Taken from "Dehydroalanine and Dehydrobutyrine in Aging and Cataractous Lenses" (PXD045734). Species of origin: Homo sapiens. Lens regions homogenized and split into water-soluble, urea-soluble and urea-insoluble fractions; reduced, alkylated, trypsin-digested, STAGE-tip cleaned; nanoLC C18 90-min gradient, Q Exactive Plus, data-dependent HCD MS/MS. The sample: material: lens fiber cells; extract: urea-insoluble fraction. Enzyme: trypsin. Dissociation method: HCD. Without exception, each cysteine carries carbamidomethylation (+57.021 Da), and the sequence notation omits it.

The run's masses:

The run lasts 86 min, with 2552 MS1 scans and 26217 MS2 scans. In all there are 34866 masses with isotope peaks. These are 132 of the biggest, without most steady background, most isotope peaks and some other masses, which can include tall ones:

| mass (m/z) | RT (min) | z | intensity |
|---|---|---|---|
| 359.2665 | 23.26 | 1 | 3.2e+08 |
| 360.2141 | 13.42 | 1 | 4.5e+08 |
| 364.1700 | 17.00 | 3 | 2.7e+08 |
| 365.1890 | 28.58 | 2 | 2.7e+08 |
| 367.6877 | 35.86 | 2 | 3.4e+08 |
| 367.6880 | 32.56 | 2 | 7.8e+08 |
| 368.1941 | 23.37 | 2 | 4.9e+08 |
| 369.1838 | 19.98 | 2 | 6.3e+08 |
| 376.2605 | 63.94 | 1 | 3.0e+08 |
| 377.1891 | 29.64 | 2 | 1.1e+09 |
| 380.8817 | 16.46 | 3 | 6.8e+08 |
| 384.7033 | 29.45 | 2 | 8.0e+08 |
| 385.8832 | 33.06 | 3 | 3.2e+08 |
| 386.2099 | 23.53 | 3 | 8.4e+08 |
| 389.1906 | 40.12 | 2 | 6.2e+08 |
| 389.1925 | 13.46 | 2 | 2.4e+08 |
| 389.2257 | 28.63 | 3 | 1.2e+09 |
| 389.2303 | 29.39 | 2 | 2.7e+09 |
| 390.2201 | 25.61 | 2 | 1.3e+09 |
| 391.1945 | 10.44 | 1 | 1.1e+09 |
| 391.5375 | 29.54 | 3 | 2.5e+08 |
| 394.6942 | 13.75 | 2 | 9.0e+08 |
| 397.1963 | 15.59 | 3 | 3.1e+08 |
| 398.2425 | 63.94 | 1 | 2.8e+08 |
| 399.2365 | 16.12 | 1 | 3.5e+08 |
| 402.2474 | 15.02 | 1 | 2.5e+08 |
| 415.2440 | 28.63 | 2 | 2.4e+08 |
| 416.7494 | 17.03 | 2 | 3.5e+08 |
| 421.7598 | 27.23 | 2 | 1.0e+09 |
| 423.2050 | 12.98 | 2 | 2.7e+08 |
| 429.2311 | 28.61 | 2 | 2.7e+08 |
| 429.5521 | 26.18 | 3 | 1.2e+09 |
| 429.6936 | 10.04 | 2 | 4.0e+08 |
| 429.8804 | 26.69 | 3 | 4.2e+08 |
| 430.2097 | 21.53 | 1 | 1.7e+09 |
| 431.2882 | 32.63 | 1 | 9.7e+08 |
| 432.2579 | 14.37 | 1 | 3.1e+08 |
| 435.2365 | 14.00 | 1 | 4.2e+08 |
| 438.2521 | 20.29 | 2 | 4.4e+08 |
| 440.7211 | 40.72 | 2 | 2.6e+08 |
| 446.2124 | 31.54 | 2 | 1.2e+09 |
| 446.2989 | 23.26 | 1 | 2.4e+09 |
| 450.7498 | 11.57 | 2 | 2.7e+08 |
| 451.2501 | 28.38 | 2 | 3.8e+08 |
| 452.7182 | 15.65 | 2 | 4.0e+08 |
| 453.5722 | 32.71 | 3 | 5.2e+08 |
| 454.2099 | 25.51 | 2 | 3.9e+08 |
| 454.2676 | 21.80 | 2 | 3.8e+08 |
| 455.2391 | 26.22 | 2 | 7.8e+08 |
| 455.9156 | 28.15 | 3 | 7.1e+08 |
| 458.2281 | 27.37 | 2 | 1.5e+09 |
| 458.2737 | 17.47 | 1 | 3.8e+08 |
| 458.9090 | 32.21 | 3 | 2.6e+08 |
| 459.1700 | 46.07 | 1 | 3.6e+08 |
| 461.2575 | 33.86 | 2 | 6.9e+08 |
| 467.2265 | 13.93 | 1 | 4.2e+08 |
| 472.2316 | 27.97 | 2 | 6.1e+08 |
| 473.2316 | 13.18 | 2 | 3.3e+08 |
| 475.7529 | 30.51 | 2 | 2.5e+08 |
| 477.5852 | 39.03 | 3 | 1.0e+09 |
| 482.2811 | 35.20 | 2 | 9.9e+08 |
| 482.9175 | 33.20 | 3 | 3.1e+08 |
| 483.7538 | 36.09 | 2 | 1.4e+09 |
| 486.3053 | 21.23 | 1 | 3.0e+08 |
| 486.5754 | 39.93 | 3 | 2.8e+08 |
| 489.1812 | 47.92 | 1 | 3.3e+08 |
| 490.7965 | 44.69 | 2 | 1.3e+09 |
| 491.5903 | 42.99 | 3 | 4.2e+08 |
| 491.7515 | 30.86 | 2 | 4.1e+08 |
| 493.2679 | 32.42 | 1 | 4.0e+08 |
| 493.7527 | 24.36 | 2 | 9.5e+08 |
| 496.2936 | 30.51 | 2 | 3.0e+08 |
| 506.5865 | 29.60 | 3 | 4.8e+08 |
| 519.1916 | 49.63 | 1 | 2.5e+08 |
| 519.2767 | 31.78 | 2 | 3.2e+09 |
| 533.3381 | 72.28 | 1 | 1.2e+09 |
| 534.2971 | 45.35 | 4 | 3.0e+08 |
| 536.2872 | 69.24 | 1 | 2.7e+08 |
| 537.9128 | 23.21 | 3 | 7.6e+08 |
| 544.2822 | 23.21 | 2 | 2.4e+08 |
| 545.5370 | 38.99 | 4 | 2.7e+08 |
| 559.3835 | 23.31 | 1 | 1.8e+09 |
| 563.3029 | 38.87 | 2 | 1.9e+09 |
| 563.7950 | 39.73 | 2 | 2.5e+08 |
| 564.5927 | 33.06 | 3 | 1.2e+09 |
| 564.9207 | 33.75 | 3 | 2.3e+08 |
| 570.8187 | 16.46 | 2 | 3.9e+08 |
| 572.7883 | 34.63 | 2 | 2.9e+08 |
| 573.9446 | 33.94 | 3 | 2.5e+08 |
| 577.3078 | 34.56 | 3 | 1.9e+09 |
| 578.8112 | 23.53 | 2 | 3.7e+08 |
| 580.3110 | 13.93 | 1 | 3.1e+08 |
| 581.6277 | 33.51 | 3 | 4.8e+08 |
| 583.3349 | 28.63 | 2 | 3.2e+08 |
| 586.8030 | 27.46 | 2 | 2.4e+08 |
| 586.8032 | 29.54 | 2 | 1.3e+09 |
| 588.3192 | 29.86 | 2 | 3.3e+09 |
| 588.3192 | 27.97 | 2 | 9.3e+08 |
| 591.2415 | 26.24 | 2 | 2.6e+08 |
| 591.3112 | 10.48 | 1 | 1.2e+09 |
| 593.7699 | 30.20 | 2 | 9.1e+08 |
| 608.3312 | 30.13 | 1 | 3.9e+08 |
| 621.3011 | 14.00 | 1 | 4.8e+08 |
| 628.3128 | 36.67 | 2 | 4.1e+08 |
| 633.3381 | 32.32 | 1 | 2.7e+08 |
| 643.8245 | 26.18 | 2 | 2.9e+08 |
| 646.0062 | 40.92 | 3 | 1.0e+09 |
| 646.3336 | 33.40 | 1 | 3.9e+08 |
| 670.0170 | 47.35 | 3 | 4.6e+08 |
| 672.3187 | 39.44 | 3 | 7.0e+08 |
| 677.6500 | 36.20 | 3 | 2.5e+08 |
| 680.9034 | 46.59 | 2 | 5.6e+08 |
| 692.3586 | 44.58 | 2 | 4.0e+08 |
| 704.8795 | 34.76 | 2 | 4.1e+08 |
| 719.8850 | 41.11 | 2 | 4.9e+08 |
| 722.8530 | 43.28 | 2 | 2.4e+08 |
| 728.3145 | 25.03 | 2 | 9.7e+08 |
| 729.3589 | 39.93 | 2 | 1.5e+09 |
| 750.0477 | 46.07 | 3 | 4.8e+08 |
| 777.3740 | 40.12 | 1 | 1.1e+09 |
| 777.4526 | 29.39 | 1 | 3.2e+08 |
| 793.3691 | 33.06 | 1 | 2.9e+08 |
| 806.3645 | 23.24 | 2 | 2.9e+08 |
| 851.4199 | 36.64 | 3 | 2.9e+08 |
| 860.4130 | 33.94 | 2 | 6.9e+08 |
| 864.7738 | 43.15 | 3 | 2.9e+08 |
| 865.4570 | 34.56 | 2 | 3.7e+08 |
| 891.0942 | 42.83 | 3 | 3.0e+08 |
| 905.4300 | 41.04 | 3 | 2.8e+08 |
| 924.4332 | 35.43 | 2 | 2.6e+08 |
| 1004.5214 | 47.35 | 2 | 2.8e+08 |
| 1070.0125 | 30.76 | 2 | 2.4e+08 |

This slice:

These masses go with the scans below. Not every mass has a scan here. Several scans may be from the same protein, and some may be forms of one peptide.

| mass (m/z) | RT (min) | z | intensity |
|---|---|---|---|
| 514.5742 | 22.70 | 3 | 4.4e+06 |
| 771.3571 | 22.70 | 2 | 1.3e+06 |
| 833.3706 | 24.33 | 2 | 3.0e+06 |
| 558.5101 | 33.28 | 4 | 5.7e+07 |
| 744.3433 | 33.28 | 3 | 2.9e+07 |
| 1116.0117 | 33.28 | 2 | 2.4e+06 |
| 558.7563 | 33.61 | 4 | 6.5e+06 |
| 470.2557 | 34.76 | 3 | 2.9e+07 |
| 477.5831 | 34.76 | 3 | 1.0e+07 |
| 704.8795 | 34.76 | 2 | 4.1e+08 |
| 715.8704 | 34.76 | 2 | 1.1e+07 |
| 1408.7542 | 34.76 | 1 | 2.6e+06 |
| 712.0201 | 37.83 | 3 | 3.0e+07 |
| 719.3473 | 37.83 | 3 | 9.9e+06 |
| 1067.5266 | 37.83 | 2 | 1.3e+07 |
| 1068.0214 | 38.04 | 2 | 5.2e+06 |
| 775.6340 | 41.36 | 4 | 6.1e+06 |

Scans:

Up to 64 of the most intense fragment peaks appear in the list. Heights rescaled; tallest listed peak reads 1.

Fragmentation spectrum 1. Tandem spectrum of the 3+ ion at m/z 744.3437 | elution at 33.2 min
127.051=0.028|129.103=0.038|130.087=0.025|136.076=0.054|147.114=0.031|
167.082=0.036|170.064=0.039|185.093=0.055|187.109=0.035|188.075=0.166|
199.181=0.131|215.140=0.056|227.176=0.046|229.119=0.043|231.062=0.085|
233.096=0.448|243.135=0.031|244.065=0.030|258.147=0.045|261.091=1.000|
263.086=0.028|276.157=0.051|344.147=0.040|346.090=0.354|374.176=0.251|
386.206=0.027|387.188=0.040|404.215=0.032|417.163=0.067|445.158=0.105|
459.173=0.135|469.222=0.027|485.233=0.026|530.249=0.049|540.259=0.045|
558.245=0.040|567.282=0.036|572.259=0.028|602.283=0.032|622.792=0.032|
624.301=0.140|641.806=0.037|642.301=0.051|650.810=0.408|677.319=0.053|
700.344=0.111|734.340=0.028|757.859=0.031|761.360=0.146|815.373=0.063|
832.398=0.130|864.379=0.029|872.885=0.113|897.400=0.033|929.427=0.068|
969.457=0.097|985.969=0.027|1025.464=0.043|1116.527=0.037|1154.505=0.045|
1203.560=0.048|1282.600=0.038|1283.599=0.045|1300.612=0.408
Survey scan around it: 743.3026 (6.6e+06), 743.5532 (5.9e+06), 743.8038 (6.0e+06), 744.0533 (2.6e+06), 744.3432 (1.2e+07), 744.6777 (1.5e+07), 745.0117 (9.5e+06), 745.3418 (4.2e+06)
Proposed peptide: MEIIDDDVPSFHAHGYQEK, 0.99
Protein: Beta-crystallin B2 (CRYBB2, P43320)
Matched peaks: y1-18 (129.10), y1-17 (130.09), imm(Y) (136.08), y1 (147.11), int(PS-18) (167.08), int(PS) (185.09), int(II-28) (199.18), int(EI-28) (215.14), int(II) (227.18), int(ID) (229.12), int(DD) (231.06), a2 (233.10), int(EI) (243.14), y2-18 (258.15), b2 (261.09), y2 (276.16), int(IDD) (344.15), int(DDD) (346.09), b3 (374.18), y3-18 (386.21), y3-17 (387.19), y3 (404.22), int(DDDV) (445.16), int(IDDD) (459.17), int(PSFH) (469.22), y8(2+) (485.23), int(PSFHA) (540.26), y4 (567.28), b5 (602.28), y5 (624.30), y11-18(2+) (641.81), y11-17(2+) (642.30), y11(2+) (650.81), int(PSFHAH) (677.32), y12(2+) (700.34), y13(2+) (757.86), y6 (761.36), y14(2+) (815.37), y7 (832.40), y15-17(2+) (864.38), y15(2+) (872.89), y16(2+) (929.43), y8 (969.46), y17(2+) (985.97), y9 (1116.53), y10 (1203.56), y11-18 (1282.60), y11-18 13C (1283.60), y11 (1300.61)

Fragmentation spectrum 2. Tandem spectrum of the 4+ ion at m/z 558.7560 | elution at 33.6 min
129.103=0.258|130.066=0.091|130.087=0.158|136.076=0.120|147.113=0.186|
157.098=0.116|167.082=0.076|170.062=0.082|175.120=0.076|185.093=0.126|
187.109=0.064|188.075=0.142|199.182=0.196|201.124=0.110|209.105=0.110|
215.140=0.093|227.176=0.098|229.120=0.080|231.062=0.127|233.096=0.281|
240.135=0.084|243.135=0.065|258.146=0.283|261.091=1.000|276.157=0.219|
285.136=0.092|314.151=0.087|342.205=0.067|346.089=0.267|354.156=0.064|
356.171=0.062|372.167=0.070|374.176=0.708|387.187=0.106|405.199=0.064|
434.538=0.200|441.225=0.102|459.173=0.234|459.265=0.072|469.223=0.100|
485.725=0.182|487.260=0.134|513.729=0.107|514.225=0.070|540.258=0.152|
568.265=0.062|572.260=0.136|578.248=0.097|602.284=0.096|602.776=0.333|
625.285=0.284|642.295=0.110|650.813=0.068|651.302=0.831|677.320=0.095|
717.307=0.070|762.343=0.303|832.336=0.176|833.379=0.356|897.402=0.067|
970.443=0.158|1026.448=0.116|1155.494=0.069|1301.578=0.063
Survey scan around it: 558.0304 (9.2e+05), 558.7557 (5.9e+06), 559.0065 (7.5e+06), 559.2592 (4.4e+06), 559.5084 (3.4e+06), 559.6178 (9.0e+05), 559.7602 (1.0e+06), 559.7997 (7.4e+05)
Relative to scan 1, the neutral mass is about 0.99 Da heavier. Shared peaks include scan 1's b2, b3, b5, y1 and y2. Moved by the same mass: scan 1's y3 to 405.20, y4 to 568.27, y5 to 625.29, y6 to 762.34, y7 to 833.38.
Proposed peptide: MEIIDDDVPSFHAHGYQ[Deamidated]EK, 0.99
Protein: Beta-crystallin B2 (CRYBB2, P43320)
Matched peaks: y1-18 (129.10), y2-17(2+) (130.07), y1-17 (130.09), imm(Y) (136.08), y1 (147.11), int(PS-28) (157.10), int(PS-18) (167.08), int(PS) (185.09), int(II-28) (199.18), int(ID-28) (201.12), int(HA) (209.11), int(EI-28) (215.14), int(II) (227.18), int(ID) (229.12), int(DD) (231.06), a2 (233.10), int(EI) (243.14), y2-18 (258.15), b2 (261.09), y2 (276.16), int(FH) (285.14), int(IID) (342.21), int(DDD) (346.09), int(SFH-18) (354.16), int(FHA) (356.17), int(SFH) (372.17), b3 (374.18), y3-18 (387.19), y3 (405.20), y11(3+) (434.54), int(IDDD) (459.17), a4 (459.27), int(PSFH) (469.22), y8(2+) (485.73), b4 (487.26), int(PSFHA) (540.26), y4 (568.27), b5 (602.28), y10(2+) (602.78), y5 (625.29), y11-18(2+) (642.30), y11(2+) (651.30), int(PSFHAH) (677.32), b6 (717.31), y6 (762.34), b7 (832.34), y7 (833.38), y8 (970.44)

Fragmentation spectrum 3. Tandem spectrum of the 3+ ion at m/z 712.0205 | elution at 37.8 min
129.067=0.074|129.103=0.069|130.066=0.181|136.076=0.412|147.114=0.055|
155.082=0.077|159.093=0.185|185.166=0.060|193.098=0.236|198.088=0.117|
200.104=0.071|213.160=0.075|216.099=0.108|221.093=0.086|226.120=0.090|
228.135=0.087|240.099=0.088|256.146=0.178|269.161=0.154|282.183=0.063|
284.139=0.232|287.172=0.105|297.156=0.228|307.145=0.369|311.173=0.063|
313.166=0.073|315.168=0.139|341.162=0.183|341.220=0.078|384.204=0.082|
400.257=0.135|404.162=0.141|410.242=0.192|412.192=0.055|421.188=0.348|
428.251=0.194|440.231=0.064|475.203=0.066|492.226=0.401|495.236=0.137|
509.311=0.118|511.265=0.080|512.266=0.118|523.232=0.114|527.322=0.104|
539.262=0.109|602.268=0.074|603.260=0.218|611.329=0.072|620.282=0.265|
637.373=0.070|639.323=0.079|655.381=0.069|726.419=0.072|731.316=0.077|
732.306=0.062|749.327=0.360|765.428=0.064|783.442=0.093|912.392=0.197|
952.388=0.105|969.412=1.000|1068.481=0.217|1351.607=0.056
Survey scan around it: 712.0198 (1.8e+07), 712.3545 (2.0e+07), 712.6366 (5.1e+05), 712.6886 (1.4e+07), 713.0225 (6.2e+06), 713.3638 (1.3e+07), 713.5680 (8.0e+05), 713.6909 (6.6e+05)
Proposed peptide: AGSVLVQAGPWVGYEQANCK, 0.99
Protein: Beta-crystallin B2 (CRYBB2, P43320)
Matched peaks: b2 (129.07), y1-18 (129.10), imm(Y) (136.08), y1 (147.11), int(GP) (155.08), imm(W) (159.09), int(VL-28) (185.17), int(GY-28) (193.10), b3-18 (198.09), int(QA) (200.10), int(VL) (213.16), b3 (216.10), int(GY) (221.09), int(AGP) (226.12), int(VQ) (228.14), int(PW-28) (256.15), int(PW) (284.14), a4 (287.17), b4-18 (297.16), y2 (307.15), b4 (315.17), int(GPW) (341.16), int(LVQ) (341.22), a5 (400.26), y3-17 (404.16), b5-18 (410.24), y3 (421.19), b5 (428.25), int(GPWV) (440.23), y4-17 (475.20), y4 (492.23), b6-18 (509.31), b6 (527.32), y5-17 (603.26), y5 (620.28), b7-18 (637.37), b7 (655.38), b8 (726.42), y6-18 (731.32), y6-17 (732.31), y6 (749.33), b9-18 (765.43), b9 (783.44), y7 (912.39), y8-17 (952.39), y8 (969.41), y9 (1068.48), y11 (1351.61)

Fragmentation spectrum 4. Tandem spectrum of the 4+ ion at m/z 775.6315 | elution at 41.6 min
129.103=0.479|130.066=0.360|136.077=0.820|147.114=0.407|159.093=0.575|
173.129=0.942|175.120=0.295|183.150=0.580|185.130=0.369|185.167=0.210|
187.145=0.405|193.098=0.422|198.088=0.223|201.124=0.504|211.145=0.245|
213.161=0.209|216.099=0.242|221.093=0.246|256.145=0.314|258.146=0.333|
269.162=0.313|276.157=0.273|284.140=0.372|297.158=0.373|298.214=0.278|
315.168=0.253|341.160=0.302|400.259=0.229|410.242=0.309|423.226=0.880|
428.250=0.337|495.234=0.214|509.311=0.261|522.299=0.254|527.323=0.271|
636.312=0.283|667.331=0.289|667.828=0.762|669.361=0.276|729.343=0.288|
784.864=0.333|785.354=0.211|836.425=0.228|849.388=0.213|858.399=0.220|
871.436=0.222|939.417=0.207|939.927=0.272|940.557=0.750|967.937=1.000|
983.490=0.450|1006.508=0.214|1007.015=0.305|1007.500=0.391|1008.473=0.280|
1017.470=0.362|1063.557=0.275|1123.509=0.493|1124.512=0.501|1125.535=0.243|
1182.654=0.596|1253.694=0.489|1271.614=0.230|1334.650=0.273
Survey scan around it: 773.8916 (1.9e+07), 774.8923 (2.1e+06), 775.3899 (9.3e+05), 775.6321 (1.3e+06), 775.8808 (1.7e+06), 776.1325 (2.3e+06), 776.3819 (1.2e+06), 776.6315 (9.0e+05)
Relative to scan 3, this peptide measures about 965.46 Da heavier. Shared peaks include scan 3's b3, b4, b5, b6 and y1.
Proposed peptide: AGSVLVQAGPWVGYEQAN[Deamidated]CKGEQFVFEK, 0.95
Protein: Beta-crystallin B2 (CRYBB2, P43320)
Matched peaks: y1-18 (129.10), y2-17(2+) (130.07), imm(Y) (136.08), y1 (147.11), imm(W) (159.09), int(VL-28) (185.17), int(GY-28) (193.10), b3-18 (198.09), int(VL) (213.16), b3 (216.10), int(GY) (221.09), int(PW-28) (256.15), y2-18 (258.15), y2 (276.16), int(PW) (284.14), b4-18 (297.16), b4 (315.17), int(GPW) (341.16), a5 (400.26), b5-18 (410.24), y3 (423.23), b5 (428.25), b6-18 (509.31), y4 (522.30), b6 (527.32), y10(2+) (636.31), y5 (669.36), y12(2+) (729.34), y13-17(2+) (784.86), y14-17(2+) (849.39), y22(3+) (858.40), y15(2+) (939.42), y15(2+) 13C (939.93), y16(2+) (967.94), y8 (983.49), y17-18(2+) (1008.47), y17(2+) (1017.47), y10 (1271.61)

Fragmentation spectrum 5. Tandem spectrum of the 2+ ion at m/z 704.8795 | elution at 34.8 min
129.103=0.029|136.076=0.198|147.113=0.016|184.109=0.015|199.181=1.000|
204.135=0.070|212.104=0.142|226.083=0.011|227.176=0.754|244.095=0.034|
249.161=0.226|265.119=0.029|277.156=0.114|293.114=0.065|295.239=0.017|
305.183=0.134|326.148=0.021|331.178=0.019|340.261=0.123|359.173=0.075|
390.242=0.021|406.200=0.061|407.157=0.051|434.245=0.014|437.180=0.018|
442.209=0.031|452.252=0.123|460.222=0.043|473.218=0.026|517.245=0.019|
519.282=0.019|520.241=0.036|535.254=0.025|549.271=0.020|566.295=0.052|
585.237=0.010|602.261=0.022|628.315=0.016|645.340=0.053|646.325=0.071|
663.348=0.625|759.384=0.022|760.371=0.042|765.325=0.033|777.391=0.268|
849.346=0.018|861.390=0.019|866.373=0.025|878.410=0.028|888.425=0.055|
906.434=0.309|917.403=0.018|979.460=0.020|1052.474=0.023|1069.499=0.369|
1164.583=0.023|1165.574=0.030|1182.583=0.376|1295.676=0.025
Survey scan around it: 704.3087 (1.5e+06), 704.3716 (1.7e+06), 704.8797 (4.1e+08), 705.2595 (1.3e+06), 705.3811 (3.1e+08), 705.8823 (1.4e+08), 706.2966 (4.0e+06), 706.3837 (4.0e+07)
Proposed peptide: IILYENPNFTGK, 0.99
Protein: Beta-crystallin B2 (CRYBB2, P43320)
Matched peaks: y1-18 (129.10), imm(Y) (136.08), y1 (147.11), int(NP-28) (184.11), a2 (199.18), y2 (204.14), int(NP) (212.10), int(EN-18) (226.08), b2 (227.18), int(EN) (244.10), int(LY-28) (249.16), int(YE-28) (265.12), int(LY) (277.16), int(YE) (293.11), y3 (305.18), int(NPN) (326.15), b3 (340.26), int(PNF) (359.17), int(ILY) (390.24), int(LYE) (406.20), int(YEN) (407.16), y4-18 (434.25), y4 (452.25), int(PNFT) (460.22), int(NPNF) (473.22), int(PNFTG) (517.25), int(ILYE) (519.28), int(LYEN) (520.24), y9(2+) (535.25), y5-17 (549.27), y5 (566.30), y6-18 (645.34), y6-17 (646.33), y6 (663.35), y7-18 (759.38), y7-17 (760.37), y7 (777.39), y8-18 (888.43), y8 (906.43), y9-17 (1052.47), y9 (1069.50), y10-18 (1164.58), y10 (1182.58), y11 (1295.68)

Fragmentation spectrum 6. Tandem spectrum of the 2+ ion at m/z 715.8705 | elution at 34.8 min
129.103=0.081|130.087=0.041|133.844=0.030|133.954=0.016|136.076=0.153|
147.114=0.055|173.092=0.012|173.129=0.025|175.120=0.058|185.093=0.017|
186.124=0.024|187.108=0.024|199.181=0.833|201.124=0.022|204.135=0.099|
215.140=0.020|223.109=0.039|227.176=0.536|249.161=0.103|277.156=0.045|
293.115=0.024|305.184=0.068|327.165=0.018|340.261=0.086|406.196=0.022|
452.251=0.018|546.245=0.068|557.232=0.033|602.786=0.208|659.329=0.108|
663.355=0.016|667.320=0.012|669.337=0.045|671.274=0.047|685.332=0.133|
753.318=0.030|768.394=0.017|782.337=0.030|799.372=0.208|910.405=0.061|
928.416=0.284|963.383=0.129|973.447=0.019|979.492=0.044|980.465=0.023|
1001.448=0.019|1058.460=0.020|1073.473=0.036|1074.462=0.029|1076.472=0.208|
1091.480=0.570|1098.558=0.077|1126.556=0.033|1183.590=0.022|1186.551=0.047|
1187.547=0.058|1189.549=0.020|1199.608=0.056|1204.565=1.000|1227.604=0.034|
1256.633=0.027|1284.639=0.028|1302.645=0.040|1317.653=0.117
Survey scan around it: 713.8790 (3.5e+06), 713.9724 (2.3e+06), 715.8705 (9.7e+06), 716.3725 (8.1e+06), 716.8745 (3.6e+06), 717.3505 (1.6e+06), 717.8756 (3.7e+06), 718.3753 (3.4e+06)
Against scan 5, the neutral mass is about 21.98 Da heavier. The peaks in common include that scan's b2, b3, y1, y2, y3, y4 and y6. Moved by the same mass, divided by the ion's charge: scan 5's y8 to 928.42, y9 to 1091.48, y9(2+) to 546.25, y10 to 1204.57, y11 to 1317.65.
Proposed peptide: IILYENPNFTGK, carrying a sodium ion in place of a proton (+21.982 Da) at an undetermined site, 0.90
Protein: Beta-crystallin B2 (CRYBB2, P43320)
Matched peaks: y1-18 (129.10), y1-17 (130.09), imm(Y) (136.08), y1 (147.11), y2-18 (186.12), y2-17 (187.11), a2 (199.18), y2 (204.14), b2 (227.18), int(LY-28) (249.16), int(LY) (277.16), y3 (305.18), b3 (340.26), y4 (452.25), y9(2+) (546.25), y10(2+) (602.79), y11(2+) (659.33), y6 (663.36), b6 (768.39), y8-18 (910.41), y8 (928.42), b8 (979.49), y9-18 (1073.47), y9-17 (1074.46), y9 (1091.48), a9 (1098.56), b9 (1126.56), y10-18 (1186.55), y10-17 (1187.55), a10 (1199.61), y10 (1204.57), b10 (1227.60), a11 (1256.63), b11 (1284.64), y11 (1317.65)

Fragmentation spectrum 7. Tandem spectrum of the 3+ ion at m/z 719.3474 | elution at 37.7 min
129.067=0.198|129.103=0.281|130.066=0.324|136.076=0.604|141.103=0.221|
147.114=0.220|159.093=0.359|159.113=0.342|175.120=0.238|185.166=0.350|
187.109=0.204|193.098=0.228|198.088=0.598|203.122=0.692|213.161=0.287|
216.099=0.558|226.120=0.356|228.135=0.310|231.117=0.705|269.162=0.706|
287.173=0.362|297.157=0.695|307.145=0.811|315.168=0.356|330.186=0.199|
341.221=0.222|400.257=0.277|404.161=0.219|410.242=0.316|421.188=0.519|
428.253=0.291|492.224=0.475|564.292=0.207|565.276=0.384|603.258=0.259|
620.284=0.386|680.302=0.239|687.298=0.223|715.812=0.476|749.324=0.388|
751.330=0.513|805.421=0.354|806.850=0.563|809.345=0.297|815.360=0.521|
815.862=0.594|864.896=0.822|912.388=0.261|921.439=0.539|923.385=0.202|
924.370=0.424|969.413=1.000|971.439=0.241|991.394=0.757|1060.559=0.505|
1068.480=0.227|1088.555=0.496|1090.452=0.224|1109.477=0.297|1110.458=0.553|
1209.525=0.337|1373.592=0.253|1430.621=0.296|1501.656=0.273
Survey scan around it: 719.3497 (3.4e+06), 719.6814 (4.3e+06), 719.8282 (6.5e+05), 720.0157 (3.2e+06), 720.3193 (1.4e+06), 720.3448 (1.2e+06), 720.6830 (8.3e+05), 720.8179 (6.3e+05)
Proposed peptide: no peptide assigned

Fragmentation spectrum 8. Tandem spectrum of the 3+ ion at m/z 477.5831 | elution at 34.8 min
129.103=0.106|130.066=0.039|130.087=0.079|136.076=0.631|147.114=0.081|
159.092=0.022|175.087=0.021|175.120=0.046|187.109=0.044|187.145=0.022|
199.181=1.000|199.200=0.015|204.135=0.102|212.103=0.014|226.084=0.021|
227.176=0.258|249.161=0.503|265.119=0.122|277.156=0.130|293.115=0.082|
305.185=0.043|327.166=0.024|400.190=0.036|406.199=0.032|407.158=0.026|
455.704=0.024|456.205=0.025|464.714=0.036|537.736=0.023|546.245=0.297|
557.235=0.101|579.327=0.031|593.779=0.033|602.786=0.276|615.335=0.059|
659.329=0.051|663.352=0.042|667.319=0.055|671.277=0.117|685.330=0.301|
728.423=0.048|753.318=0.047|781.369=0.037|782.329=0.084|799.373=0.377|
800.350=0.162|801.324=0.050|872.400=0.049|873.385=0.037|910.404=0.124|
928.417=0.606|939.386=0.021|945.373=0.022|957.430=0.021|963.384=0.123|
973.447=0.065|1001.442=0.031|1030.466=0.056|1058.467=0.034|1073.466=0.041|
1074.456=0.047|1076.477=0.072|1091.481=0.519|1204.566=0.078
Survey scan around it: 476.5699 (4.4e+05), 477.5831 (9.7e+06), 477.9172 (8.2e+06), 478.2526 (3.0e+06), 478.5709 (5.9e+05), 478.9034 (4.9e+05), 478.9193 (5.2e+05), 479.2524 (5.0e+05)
Same neutral mass and time as scan 6, whose y3, y6, y8, y9, y9(2+), y10, y10(2+) and y11(2+) recur. So this is probably the same peptide, although on its own this scan gives no match.
Proposed peptide: unidentified

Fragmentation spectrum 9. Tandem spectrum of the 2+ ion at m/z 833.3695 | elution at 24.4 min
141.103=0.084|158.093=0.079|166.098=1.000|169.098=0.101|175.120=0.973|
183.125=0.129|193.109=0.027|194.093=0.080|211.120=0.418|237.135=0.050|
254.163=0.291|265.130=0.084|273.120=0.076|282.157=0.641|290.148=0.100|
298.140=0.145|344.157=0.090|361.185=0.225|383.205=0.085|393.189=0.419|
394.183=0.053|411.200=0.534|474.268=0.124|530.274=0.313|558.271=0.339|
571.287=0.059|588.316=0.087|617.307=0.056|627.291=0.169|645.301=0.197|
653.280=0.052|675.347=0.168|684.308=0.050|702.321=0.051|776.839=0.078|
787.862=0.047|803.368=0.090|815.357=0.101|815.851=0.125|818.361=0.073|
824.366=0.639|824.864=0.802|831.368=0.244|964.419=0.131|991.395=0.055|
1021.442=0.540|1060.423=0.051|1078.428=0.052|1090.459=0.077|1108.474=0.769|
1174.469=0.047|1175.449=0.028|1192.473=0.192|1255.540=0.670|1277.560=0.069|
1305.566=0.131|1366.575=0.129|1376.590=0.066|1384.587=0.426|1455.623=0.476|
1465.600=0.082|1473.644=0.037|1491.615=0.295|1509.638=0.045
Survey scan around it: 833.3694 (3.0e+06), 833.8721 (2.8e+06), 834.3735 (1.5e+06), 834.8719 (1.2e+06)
Proposed peptide: not identified

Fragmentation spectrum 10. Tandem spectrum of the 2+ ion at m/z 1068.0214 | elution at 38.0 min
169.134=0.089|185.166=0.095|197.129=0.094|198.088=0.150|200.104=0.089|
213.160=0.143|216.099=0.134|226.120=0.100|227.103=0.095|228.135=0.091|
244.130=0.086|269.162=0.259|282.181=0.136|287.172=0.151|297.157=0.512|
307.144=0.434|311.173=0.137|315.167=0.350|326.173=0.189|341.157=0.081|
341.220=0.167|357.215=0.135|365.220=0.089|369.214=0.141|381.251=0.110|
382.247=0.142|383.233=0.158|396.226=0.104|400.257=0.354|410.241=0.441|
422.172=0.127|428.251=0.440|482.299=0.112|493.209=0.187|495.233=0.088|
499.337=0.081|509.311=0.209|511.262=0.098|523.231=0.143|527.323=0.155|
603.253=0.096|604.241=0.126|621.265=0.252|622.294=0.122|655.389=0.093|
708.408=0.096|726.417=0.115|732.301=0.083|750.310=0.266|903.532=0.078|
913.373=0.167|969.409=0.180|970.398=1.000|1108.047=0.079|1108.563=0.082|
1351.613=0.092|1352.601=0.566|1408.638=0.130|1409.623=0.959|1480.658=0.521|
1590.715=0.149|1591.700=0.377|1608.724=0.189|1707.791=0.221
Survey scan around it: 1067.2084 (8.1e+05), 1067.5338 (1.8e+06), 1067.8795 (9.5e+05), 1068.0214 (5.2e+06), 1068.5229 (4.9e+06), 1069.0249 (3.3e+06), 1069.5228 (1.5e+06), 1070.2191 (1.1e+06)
Against scan 3, this peptide measures about 0.99 Da heavier. Recurring here: that scan's b3, b4, b5, b6, b8 and y2. Shifted by that mass: scan 3's y3 to 422.17, y4 to 493.21, y5 to 621.27, y6 to 750.31, y7 to 913.37.
Proposed peptide: AGSVLVQAGPWVGYEQAN[Deamidated]CK, 0.99
Protein: Beta-crystallin B2 (CRYBB2, P43320)
Matched peaks: int(VL-28) (185.17), b3-18 (198.09), int(QA) (200.10), int(VL) (213.16), b3 (216.10), int(AGP) (226.12), int(VQ) (228.14), int(GSV) (244.13), a4 (287.17), b4-18 (297.16), y2 (307.14), b4 (315.17), int(LVQ) (341.22), int(GSVL) (357.22), a5 (400.26), b5-18 (410.24), y3 (422.17), b5 (428.25), y4 (493.21), b6-18 (509.31), b6 (527.32), y5-17 (604.24), y5 (621.27), b8-18 (708.41), b8 (726.42), y6-18 (732.30), y6 (750.31), y7 (913.37), y8 (970.40), y11 (1352.60), y12 (1409.62), y13 (1480.66), y14-18 (1590.72), y14-17 (1591.70), y14 (1608.72), y15 (1707.79)

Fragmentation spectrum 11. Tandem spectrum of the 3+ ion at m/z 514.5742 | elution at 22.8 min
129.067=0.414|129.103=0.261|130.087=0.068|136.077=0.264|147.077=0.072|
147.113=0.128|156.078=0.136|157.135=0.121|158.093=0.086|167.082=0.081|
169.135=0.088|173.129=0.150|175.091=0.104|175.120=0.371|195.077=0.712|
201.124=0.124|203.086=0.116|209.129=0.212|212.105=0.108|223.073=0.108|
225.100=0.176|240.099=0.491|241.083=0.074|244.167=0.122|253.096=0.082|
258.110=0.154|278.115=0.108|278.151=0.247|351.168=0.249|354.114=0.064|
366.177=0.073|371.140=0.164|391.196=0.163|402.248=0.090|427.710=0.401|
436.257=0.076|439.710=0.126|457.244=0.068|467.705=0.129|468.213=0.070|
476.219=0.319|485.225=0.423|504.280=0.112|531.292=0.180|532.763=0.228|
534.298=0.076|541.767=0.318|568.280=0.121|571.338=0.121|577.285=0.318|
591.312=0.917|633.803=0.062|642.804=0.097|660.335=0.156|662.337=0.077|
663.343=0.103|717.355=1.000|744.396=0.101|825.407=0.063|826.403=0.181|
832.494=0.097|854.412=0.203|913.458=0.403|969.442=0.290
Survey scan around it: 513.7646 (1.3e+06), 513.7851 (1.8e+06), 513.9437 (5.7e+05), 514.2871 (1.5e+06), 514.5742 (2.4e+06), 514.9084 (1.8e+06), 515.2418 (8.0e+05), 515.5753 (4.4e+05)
Proposed peptide: EQMALN[Deamidated]HGEEQVR, 0.99
Protein: Bisphosphoglycerate mutase (BPGM, P07738)
Matched peaks: y1-17 (158.09), int(MA-28) (175.09), y1 (175.12), int(MA) (203.09), int(N[Deamidated]H-28) (225.10), b2-18 (240.10), b2-17 (241.08), int(N[Deamidated]H) (253.10), b2 (258.11), int(LN[Deamidated]H) (366.18), b3-18 (371.14), y3 (402.25), y7(2+) (427.71), y8-18(2+) (476.22), y8(2+) (485.23), y4 (531.29), y9-18(2+) (532.76), y9(2+) (541.77), y10-18(2+) (568.28), y10(2+) (577.29), y11-18(2+) (633.80), y11(2+) (642.80), y5 (660.34), y6 (717.36), y7 (854.41), y8 (969.44)

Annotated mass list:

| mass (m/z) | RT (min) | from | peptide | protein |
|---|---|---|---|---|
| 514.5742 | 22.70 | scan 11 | EQMALN[Deamidated]HGEEQVR | BPGM |
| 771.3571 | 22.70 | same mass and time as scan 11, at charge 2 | EQMALN[Deamidated]HGEEQVR | BPGM |
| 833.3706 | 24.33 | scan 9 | unlabelled | - |
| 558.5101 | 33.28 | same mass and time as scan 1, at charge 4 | MEIIDDDVPSFHAHGYQEK | CRYBB2 |
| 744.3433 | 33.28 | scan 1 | MEIIDDDVPSFHAHGYQEK | CRYBB2 |
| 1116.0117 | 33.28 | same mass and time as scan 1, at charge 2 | MEIIDDDVPSFHAHGYQEK | CRYBB2 |
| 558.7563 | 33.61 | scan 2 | MEIIDDDVPSFHAHGYQ[Deamidated]EK | CRYBB2 |
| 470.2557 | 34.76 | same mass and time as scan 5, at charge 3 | IILYENPNFTGK | CRYBB2 |
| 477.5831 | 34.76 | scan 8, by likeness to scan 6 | IILYENPNFTGK and a sodium ion in place of a proton (+21.982 Da), position not fixed by the fragments | CRYBB2 |
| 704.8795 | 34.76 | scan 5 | IILYENPNFTGK | CRYBB2 |
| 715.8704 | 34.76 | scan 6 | IILYENPNFTGK plus a sodium ion in place of a proton (+21.982 Da), site not determined | CRYBB2 |
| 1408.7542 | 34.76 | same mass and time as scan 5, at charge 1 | IILYENPNFTGK | CRYBB2 |
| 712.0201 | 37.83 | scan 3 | AGSVLVQAGPWVGYEQANCK | CRYBB2 |
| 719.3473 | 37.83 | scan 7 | unlabelled | - |
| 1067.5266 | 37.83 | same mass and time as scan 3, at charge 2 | AGSVLVQAGPWVGYEQANCK | CRYBB2 |
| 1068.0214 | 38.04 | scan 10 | AGSVLVQAGPWVGYEQAN[Deamidated]CK | CRYBB2 |
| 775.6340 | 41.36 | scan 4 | AGSVLVQAGPWVGYEQAN[Deamidated]CKGEQFVFEK | CRYBB2 |

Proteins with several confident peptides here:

- Scans 1, 2, 3, 4, 5, 6 and 10: 4 peptides of Beta-crystallin B2 (CRYBB2, P43320). These scans cover residues 49-76, 109-120 and 122-140 of its 205 residues.